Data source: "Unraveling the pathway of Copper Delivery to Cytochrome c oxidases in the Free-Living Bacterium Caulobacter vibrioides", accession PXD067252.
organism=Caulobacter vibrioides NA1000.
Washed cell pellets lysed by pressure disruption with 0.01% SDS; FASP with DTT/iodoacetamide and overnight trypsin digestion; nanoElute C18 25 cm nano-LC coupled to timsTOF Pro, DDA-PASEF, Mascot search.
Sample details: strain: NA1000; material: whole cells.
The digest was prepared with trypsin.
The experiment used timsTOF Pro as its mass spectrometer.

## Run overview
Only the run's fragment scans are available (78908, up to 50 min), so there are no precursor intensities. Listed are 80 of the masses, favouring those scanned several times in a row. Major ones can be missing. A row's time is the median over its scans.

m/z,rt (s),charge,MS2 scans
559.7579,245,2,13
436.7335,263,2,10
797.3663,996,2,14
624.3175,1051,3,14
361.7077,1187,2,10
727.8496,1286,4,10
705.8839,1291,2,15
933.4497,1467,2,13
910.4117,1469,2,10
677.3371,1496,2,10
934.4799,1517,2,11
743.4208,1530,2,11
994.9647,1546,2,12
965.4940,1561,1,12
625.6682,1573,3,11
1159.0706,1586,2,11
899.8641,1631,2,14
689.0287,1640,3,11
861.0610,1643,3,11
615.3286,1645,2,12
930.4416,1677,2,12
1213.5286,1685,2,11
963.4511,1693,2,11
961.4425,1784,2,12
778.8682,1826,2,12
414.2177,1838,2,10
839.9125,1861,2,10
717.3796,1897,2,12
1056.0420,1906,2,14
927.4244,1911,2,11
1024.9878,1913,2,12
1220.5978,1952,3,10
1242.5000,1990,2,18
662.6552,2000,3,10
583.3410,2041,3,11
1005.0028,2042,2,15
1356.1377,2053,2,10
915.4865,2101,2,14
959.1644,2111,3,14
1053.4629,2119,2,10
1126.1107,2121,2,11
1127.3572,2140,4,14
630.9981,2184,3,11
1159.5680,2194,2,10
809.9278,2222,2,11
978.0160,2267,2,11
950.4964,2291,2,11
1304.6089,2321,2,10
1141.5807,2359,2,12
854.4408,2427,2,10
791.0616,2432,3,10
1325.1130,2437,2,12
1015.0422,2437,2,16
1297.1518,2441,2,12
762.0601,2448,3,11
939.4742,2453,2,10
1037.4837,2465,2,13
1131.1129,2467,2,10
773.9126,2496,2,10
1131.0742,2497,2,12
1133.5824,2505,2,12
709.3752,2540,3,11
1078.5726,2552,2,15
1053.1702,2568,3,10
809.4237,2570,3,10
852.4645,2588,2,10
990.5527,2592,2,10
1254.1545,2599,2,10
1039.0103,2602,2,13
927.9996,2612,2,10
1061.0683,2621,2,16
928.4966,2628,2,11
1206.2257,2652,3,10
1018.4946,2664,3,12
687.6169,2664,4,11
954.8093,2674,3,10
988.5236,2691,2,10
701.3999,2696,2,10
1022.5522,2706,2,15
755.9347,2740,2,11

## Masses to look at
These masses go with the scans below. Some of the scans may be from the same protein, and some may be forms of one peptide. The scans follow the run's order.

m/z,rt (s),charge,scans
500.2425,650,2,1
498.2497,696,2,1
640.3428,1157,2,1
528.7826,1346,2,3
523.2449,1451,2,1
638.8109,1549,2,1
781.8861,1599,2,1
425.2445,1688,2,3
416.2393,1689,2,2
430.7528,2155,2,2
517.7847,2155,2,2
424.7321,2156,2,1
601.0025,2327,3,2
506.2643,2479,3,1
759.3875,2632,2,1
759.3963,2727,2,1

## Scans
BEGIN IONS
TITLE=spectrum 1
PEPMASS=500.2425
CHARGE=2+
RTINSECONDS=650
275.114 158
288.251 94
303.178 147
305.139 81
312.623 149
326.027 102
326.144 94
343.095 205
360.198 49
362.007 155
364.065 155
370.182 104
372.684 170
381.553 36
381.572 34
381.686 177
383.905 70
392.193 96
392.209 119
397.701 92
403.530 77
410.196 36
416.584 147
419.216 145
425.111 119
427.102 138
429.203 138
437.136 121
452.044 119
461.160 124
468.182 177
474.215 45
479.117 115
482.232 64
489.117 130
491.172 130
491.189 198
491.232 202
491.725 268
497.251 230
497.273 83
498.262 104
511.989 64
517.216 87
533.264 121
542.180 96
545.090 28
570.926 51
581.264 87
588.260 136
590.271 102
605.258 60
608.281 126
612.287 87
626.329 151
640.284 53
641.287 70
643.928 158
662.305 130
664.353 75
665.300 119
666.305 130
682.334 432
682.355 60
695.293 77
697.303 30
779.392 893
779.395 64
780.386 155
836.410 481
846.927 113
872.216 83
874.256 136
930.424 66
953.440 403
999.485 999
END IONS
What each peak is:
mz,ion
303.178,y2
360.198,y3
381.686,y7-NH3++
410.196,y8-NH3++
491.232,precursor-H2O++
491.725,precursor-NH3++
497.251,y4
608.281,y5-NH3
612.287,a6
640.284,b6
665.300,y6-NH3
682.334,y6
697.303,b7
779.392,y7
836.410,y8
First choice: YGPGQHGQR, 99%
Source protein: Small ribosomal subunit protein uS4 (rpsD, B8H053)

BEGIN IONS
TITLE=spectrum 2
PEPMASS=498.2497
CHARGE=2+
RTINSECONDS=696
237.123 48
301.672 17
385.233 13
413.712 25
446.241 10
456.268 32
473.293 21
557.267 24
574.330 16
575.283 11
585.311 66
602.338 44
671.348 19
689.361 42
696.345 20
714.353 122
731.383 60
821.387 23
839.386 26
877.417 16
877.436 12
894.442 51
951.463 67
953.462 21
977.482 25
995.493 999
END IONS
What each peak is:
mz,ion
237.123,a2
301.672,y5++
385.233,y3-NH3
456.268,y4-NH3
473.293,y4
585.311,y5-NH3
602.338,y5
714.353,y6-NH3
731.383,y6
821.387,b7
877.417,y7-NH3
894.442,y7
995.493,precursor
First choice: TYEEAARR, 99%
Source protein: Small ribosomal subunit protein uS4 (rpsD, B8H053)

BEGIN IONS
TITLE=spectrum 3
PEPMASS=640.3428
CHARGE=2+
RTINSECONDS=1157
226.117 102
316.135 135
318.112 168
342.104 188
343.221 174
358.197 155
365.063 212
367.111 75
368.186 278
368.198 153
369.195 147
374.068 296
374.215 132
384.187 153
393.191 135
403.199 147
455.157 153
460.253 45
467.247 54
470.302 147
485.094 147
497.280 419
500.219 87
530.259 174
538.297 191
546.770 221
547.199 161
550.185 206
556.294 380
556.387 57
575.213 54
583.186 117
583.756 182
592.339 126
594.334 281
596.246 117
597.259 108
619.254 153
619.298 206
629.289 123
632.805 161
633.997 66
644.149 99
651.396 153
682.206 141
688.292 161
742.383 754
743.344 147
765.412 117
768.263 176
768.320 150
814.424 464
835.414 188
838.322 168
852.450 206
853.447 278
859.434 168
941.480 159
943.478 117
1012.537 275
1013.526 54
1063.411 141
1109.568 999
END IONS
What each peak is: no assignments
First choice: unidentified

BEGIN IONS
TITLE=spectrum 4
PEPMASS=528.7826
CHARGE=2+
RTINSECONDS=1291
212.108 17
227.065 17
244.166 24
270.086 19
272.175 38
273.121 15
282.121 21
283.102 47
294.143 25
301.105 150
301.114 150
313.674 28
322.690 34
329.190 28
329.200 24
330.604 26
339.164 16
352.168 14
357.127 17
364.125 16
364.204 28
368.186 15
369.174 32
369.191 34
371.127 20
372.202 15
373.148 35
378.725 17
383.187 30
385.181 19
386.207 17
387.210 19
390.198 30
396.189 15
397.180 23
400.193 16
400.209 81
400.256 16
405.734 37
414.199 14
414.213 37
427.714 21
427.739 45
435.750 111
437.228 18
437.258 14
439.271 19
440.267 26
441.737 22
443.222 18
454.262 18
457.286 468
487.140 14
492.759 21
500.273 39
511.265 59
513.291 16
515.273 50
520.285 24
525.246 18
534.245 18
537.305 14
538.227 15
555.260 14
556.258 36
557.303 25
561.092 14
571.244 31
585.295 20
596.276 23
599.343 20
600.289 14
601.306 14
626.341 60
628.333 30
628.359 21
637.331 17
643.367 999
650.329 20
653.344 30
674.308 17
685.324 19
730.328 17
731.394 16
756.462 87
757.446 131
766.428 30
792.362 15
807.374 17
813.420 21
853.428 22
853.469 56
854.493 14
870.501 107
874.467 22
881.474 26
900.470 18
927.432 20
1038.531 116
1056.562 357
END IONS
What each peak is:
mz,ion
244.166,y2
273.121,a3
283.102,b3-H2O
301.114,b3
313.674,y5-NH3++
378.725,y6++
396.189,b4-H2O
400.209,int. WGR
414.199,b4
414.213,int. NLW
435.750,y7++
440.267,y4-NH3
457.286,y4
500.273,y8++
513.291,int. LWGR
626.341,y5-NH3
643.367,y5
756.462,y6
853.469,y7-NH3
870.501,y7
1056.562,precursor
First choice: GENLWGRPK, 99%
Source protein: Small ribosomal subunit protein uS4 (rpsD, B8H053)

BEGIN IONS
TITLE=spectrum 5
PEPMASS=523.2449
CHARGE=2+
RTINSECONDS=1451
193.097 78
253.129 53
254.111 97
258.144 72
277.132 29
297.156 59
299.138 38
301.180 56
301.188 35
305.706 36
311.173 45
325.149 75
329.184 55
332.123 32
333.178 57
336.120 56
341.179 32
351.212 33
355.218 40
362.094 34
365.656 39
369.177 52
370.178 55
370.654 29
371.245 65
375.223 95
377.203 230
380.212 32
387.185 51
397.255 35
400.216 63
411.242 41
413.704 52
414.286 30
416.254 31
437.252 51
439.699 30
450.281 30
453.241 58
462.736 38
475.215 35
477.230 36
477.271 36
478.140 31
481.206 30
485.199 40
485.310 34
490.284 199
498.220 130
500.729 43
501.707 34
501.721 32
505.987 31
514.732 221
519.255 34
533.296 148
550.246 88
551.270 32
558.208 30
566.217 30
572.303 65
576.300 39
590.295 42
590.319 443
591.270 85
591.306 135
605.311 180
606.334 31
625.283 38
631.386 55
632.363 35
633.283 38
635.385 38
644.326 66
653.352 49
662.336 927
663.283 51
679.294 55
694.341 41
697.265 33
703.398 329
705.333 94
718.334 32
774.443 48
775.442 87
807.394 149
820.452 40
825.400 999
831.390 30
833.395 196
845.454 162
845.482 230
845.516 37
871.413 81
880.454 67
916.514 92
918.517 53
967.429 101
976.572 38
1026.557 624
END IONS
What each peak is:
mz,ion
193.097,a2
258.144,y2-H2O
336.120,int. YGN(+0.98)
377.203,y3
387.185,int. GN(+0.98)LT
490.284,y4
514.732,precursor-NH3++
605.311,y5
644.326,y6-H2O
662.336,y6
807.394,y7-H2O
825.400,y7
First choice: GYYGN(+0.98)LTEK, 99%
Source protein: Small ribosomal subunit protein uS4 (rpsD, B8H053)

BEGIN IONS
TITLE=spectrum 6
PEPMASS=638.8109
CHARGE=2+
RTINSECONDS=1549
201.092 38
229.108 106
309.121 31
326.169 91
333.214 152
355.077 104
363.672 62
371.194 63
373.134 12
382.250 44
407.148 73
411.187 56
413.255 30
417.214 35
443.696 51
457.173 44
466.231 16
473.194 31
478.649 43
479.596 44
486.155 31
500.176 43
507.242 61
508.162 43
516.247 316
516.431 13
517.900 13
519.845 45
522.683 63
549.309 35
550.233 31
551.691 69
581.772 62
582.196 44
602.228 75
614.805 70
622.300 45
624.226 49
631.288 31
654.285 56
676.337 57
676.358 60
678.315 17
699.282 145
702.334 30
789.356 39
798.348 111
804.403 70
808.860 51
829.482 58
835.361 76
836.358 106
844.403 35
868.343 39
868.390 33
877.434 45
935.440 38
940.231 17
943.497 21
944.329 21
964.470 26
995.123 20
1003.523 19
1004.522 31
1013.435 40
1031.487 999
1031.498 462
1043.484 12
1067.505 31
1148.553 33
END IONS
What each peak is: no assignments
First choice: unassigned

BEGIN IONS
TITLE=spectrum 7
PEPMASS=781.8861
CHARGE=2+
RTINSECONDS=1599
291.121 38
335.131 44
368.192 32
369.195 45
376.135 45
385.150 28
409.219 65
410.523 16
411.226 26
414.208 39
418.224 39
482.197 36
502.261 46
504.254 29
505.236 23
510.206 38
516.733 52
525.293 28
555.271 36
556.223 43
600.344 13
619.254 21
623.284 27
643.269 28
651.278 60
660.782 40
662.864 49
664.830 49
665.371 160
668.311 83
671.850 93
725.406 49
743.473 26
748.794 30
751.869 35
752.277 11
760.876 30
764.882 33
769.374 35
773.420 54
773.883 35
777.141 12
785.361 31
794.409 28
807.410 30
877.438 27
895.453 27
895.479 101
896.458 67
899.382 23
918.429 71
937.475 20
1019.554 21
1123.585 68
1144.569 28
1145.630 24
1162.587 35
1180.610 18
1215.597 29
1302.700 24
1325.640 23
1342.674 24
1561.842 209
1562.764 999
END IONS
What each peak is:
mz,ion
409.219,y3
505.236,b9-NH3++
651.278,b6-NH3
665.371,y5
668.311,b6
671.850,y11++
794.409,y6
877.438,y7-H2O
895.453,y7
1162.587,y10-NH3
1325.640,y11-NH3
1342.674,y11
1562.764,precursor
First choice: GYYGNLTEKQFSR, 90%
Source protein: Small ribosomal subunit protein uS4 (rpsD, B8H053)

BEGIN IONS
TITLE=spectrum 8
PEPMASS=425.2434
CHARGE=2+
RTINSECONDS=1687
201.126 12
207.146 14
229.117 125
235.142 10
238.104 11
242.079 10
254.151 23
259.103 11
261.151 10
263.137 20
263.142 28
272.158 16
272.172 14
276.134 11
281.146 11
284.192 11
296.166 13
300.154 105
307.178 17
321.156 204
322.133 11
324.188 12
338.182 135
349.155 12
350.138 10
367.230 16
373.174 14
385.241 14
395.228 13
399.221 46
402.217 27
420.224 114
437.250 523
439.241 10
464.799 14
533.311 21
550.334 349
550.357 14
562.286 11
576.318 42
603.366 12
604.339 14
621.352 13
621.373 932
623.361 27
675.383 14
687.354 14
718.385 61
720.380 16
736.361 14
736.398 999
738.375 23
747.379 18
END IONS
What each peak is:
mz,ion
201.126,a2
229.117,b2
235.142,int. VY-CO
263.137,int. VY
272.158,a3
300.154,b3
321.156,y2-NH3
338.182,y2
395.228,b4-H2O
399.221,int. DAIV
420.224,y3-NH3
437.250,y3
533.311,y4-NH3
550.334,y4
604.339,y5-NH3
621.373,y5
718.385,y6-H2O
736.398,y6
First choice: LDAIVYR, 99%
Source protein: Small ribosomal subunit protein uS4 (rpsD, B8H053)

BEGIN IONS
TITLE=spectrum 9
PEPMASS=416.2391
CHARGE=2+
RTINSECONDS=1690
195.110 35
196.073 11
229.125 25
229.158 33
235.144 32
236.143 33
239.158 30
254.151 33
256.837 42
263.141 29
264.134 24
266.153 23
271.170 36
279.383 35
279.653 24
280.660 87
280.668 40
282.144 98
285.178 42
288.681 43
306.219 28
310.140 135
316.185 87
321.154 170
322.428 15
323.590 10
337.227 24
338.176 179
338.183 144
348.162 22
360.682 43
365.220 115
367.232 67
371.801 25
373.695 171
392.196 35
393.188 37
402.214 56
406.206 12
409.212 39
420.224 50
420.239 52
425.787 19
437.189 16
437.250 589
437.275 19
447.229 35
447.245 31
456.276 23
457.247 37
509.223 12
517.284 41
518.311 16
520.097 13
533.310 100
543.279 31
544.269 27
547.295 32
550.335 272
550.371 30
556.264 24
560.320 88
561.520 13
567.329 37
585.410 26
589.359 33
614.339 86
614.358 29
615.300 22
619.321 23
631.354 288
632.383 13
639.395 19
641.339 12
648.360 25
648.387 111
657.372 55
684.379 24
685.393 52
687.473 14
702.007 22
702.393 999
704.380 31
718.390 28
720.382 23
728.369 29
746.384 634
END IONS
Compared with scan 8, this peptide measures about 18.01 Da lighter. Shared peaks include scan 8's y2, y3 and y4. Moved by the same mass: scan 8's b3 to 282.144, y6 to 718.390.
What each peak is:
mz,ion
254.151,a3
264.134,b3-H2O
282.144,b3
321.154,y2-NH3
338.183,y2
420.224,y3-NH3
437.250,y3
533.310,y4-NH3
550.335,y4
718.390,y6
First choice: LD(-18.01)AIVYR, 85%; or something else, 15%
Source protein: Small ribosomal subunit protein uS4 (rpsD, B8H053)

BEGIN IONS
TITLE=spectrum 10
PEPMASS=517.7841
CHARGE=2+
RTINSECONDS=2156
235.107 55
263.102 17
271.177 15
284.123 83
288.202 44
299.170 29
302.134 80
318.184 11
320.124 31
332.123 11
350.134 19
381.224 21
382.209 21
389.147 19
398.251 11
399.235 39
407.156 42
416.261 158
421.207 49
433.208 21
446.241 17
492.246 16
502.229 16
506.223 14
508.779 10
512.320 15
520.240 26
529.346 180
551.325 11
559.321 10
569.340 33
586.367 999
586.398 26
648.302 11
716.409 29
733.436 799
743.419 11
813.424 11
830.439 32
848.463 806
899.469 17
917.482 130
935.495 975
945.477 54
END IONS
What each peak is:
mz,ion
235.107,int. DF-CO
263.102,int. DF
271.177,y2-NH3
284.123,b3-H2O
288.202,y2
299.170,int. GLQ
302.134,b3
318.184,int. FGL
320.124,int. DFG
332.123,int. SDF-H2O
350.134,int. SDF
398.251,y3-H2O
399.235,y3-NH3
407.156,int. SDFG
416.261,y3
433.208,int. DFGL
446.241,int. FGLQ
506.223,b5
508.779,precursor-H2O++
512.320,y4-NH3
529.346,y4
569.340,y5-NH3
586.367,y5
716.409,y6-NH3
733.436,y6
848.463,y7
917.482,y8-H2O
935.495,y8
First choice: VSDFGLQLR, 99%
Source protein: Small ribosomal subunit protein uS4 (rpsD, B8H053)

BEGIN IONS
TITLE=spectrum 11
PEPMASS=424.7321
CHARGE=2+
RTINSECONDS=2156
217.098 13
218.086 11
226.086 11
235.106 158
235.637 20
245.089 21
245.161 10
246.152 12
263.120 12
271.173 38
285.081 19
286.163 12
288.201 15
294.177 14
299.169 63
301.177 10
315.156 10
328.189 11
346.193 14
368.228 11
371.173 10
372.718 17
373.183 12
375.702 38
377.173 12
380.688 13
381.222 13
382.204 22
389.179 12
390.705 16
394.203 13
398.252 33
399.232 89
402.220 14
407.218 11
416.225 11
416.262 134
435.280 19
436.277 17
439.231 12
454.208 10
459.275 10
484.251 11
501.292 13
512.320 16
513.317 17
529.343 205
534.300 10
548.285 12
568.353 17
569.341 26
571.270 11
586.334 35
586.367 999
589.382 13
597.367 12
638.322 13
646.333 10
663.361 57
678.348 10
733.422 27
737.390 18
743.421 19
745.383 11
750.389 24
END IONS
Against scan 10, the neutral mass is about 186.10 Da lighter. The peaks in common include scan 10's y2, y3, y4, y5 and y6.
What each peak is:
mz,ion
235.106,a2
245.089,b2-H2O
271.173,y2-NH3
288.201,y2
299.169,int. GLQ
398.252,y3-H2O
399.232,y3-NH3
416.225,precursor-NH3++
416.262,y3
512.320,y4-NH3
529.343,y4
569.341,y5-NH3
586.367,y5
733.422,y6
First choice: DFGLQLR, 90%
Source protein: Small ribosomal subunit protein uS4 (rpsD, B8H053)

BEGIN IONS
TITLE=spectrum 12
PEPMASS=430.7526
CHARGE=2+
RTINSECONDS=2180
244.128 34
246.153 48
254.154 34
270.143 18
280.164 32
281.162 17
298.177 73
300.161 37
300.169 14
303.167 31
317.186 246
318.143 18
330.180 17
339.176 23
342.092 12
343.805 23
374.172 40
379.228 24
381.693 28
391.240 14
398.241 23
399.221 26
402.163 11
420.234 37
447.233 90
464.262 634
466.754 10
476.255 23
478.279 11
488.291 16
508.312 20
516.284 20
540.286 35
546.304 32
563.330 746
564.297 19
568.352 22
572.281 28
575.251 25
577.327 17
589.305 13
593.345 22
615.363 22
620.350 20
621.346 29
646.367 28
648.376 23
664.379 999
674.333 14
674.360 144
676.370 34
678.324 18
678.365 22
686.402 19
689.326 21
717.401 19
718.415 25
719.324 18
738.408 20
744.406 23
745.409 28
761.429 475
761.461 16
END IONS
What each peak is:
mz,ion
246.153,y2
280.164,b3-H2O
298.177,b3
300.169,y3-NH3
447.233,y4-NH3
464.262,y4
516.284,int. PTVFA
546.304,y5-NH3
563.330,y5
646.367,y6-H2O
664.379,y6
744.406,y7-NH3
761.429,y7
First choice: VPTVFAAR, 99%
Source protein: Small ribosomal subunit protein uS4 (rpsD, B8H053)

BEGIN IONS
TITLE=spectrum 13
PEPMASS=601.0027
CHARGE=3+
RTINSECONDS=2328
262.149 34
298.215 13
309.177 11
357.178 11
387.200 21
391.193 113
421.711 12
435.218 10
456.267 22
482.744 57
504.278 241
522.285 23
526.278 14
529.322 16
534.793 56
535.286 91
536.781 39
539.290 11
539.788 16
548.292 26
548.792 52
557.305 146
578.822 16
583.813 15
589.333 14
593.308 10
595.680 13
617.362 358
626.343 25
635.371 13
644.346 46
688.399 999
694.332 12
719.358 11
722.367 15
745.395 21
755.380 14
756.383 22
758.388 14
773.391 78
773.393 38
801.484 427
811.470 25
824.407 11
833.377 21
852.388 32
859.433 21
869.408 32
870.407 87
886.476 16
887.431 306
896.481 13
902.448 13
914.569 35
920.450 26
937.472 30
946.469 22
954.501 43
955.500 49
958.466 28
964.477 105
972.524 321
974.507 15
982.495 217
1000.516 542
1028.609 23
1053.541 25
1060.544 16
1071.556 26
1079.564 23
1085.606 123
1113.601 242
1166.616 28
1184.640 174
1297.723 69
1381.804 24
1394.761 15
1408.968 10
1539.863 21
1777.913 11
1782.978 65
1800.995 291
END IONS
What each peak is:
mz,ion
262.149,y2
298.215,int. LIA
357.178,int. ENL
387.200,b7++
391.193,y3
435.218,b8-H2O++
456.267,b4
504.278,y4
548.792,b10-NH3++
583.813,b11-H2O++
617.362,y5
626.343,b6-H2O
644.346,b6
688.399,y6
745.395,a7
755.380,b7-H2O
773.391,b7
801.484,y7
859.433,a8
870.407,b8-NH3
887.431,b8
914.569,y8
972.524,a9
1000.516,b9
1028.609,y9
1085.606,a10
1113.601,b10
1184.640,b11
1297.723,b12
1539.863,b14
1800.995,precursor
First choice: RKGNTSENLIALLESR, 98%
Source protein: Small ribosomal subunit protein uS4 (rpsD, B8H053)

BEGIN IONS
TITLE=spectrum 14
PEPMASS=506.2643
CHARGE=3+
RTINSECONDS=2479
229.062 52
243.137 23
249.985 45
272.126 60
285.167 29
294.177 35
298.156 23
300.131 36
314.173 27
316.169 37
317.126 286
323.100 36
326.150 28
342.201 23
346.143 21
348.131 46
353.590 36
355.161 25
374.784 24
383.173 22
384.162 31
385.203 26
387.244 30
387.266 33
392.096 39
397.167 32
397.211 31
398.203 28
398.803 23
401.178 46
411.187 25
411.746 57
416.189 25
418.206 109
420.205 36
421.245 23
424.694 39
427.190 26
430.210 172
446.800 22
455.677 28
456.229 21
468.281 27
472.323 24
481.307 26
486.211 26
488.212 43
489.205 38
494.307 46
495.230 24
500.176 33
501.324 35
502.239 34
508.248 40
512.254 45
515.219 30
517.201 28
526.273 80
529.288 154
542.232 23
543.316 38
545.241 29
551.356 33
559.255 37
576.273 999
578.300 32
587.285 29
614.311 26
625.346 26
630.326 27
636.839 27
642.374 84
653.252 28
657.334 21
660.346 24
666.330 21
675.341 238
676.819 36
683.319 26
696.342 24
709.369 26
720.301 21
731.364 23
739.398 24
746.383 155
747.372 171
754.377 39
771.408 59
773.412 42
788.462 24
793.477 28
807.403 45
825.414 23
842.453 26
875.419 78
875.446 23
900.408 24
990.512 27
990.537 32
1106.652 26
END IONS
What each peak is:
mz,ion
229.062,b2-NH3
314.173,int. LEA
316.169,int. MAL
317.126,b3
342.201,int. VLE
401.178,y3-NH3
418.206,y3
430.210,b4
488.212,y4-NH3
512.254,b5-NH3
529.288,b5
559.255,y5-NH3
576.273,y5
625.346,b6-NH3
642.374,b6
657.334,y6-H2O
675.341,y6
746.383,y7
754.377,b7-NH3
771.408,b7
825.414,b8-NH3
842.453,b8
875.419,y8
First choice: NMALVLEAVASNER, 99%
Source protein: Small ribosomal subunit protein uS4 (rpsD, B8H053)

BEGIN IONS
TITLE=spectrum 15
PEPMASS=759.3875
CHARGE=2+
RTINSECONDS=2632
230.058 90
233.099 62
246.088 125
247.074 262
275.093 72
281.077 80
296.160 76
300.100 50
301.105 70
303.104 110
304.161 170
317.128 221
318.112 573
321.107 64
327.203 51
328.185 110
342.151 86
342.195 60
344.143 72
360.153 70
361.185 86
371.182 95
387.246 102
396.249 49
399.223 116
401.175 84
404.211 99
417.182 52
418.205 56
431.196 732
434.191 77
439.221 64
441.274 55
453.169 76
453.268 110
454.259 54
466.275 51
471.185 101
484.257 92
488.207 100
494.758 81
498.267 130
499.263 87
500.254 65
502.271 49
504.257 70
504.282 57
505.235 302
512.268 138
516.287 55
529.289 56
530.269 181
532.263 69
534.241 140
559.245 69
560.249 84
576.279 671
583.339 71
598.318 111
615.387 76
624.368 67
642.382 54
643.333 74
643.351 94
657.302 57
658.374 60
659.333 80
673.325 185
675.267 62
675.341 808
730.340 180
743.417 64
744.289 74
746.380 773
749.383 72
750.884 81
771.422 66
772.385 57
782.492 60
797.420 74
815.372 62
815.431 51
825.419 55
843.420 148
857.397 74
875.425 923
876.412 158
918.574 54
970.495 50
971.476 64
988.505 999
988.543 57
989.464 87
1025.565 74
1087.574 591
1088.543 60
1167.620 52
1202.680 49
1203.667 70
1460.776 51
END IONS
Relative to scan 14, the neutral mass is about 0.99 Da heavier. Shared peaks include that scan's y3, y5, y6, y7 and y8. Shifted by that mass: that scan's b3 to 318.112, b4 to 431.196, b5 to 530.269, b6 to 643.351, b7 to 772.385.
What each peak is:
mz,ion
247.074,b2
300.100,b3-H2O
304.161,y2
318.112,b3
401.175,y3-NH3
418.205,y3
431.196,b4
488.207,y4-NH3
494.758,y9++
502.271,a5
505.235,y4
530.269,b5
559.245,y5-NH3
576.279,y5
643.351,b6
675.341,y6
746.380,y7
772.385,b7
815.431,a8
825.419,b8-H2O
843.420,b8
875.425,y8
970.495,y9-H2O
971.476,y9-NH3
988.505,y9
1087.574,y10
First choice: N(+0.98)MALVLEAVASNER, 99%
Source protein: Small ribosomal subunit protein uS4 (rpsD, B8H053)

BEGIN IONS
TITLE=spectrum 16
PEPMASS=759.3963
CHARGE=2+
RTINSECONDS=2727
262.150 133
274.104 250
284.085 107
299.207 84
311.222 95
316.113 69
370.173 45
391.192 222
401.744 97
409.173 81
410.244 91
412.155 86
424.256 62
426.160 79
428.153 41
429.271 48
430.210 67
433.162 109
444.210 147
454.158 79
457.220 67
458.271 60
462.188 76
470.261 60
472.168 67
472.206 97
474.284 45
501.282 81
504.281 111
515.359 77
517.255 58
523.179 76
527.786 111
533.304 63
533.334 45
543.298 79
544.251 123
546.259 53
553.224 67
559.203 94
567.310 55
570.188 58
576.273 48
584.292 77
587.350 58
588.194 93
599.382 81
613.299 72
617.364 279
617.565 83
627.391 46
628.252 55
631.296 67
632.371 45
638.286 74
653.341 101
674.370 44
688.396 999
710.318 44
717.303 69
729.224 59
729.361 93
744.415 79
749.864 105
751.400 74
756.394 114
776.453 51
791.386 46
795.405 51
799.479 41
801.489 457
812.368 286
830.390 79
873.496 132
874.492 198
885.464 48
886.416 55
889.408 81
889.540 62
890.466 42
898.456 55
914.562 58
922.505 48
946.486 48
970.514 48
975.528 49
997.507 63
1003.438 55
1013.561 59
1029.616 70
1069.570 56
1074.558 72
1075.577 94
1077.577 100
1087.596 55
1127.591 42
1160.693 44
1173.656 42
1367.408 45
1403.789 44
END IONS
Against scan 13, this peptide measures about 283.21 Da lighter. The peaks in common include that scan's y2, y3, y4, y5, y6, y7 and y8. Shifted by that mass: that scan's b9 to 717.303 (b7 here), b10 to 830.390 (b8 here).
What each peak is:
mz,ion
262.150,y2
274.104,b3
391.192,y3
444.210,int. SENL
470.261,int. ENLI
472.168,b5-H2O
504.281,y4
617.364,y5
688.396,y6
717.303,b7
801.489,y7
812.368,b8-H2O
830.390,b8
914.562,y8
1127.591,b11
First choice: GN(+0.98)TSENLIALLESR, 95%
Source protein: Small ribosomal subunit protein uS4 (rpsD, B8H053)

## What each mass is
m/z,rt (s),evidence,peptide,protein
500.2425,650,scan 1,YGPGQHGQR,rpsD
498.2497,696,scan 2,TYEEAARR,rpsD
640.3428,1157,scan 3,not assigned,-
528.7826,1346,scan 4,GENLWGRPK,rpsD
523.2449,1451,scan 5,GYYGN(+0.98)LTEK,rpsD
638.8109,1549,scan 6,not assigned,-
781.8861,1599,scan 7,GYYGNLTEKQFSR,rpsD
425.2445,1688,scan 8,LDAIVYR,rpsD
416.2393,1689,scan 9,LD(-18.01)AIVYR,rpsD
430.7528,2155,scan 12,VPTVFAAR,rpsD
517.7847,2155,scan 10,VSDFGLQLR,rpsD
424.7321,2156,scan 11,DFGLQLR,rpsD
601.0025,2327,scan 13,RKGNTSENLIALLESR,rpsD
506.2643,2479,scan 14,NMALVLEAVASNER,rpsD
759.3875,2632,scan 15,N(+0.98)MALVLEAVASNER,rpsD
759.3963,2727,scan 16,GN(+0.98)TSENLIALLESR,rpsD

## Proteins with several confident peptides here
- Scans 1, 2, 4, 5, 7, 8, 9, 10, 11, 12, 13, 14, 15 and 16: 12 peptides of Small ribosomal subunit protein uS4 (rpsD, B8H053). These scans cover residues 16-24, 32-40, 45-53, 60-102, 106-113 and 149-162 of its 205 residues.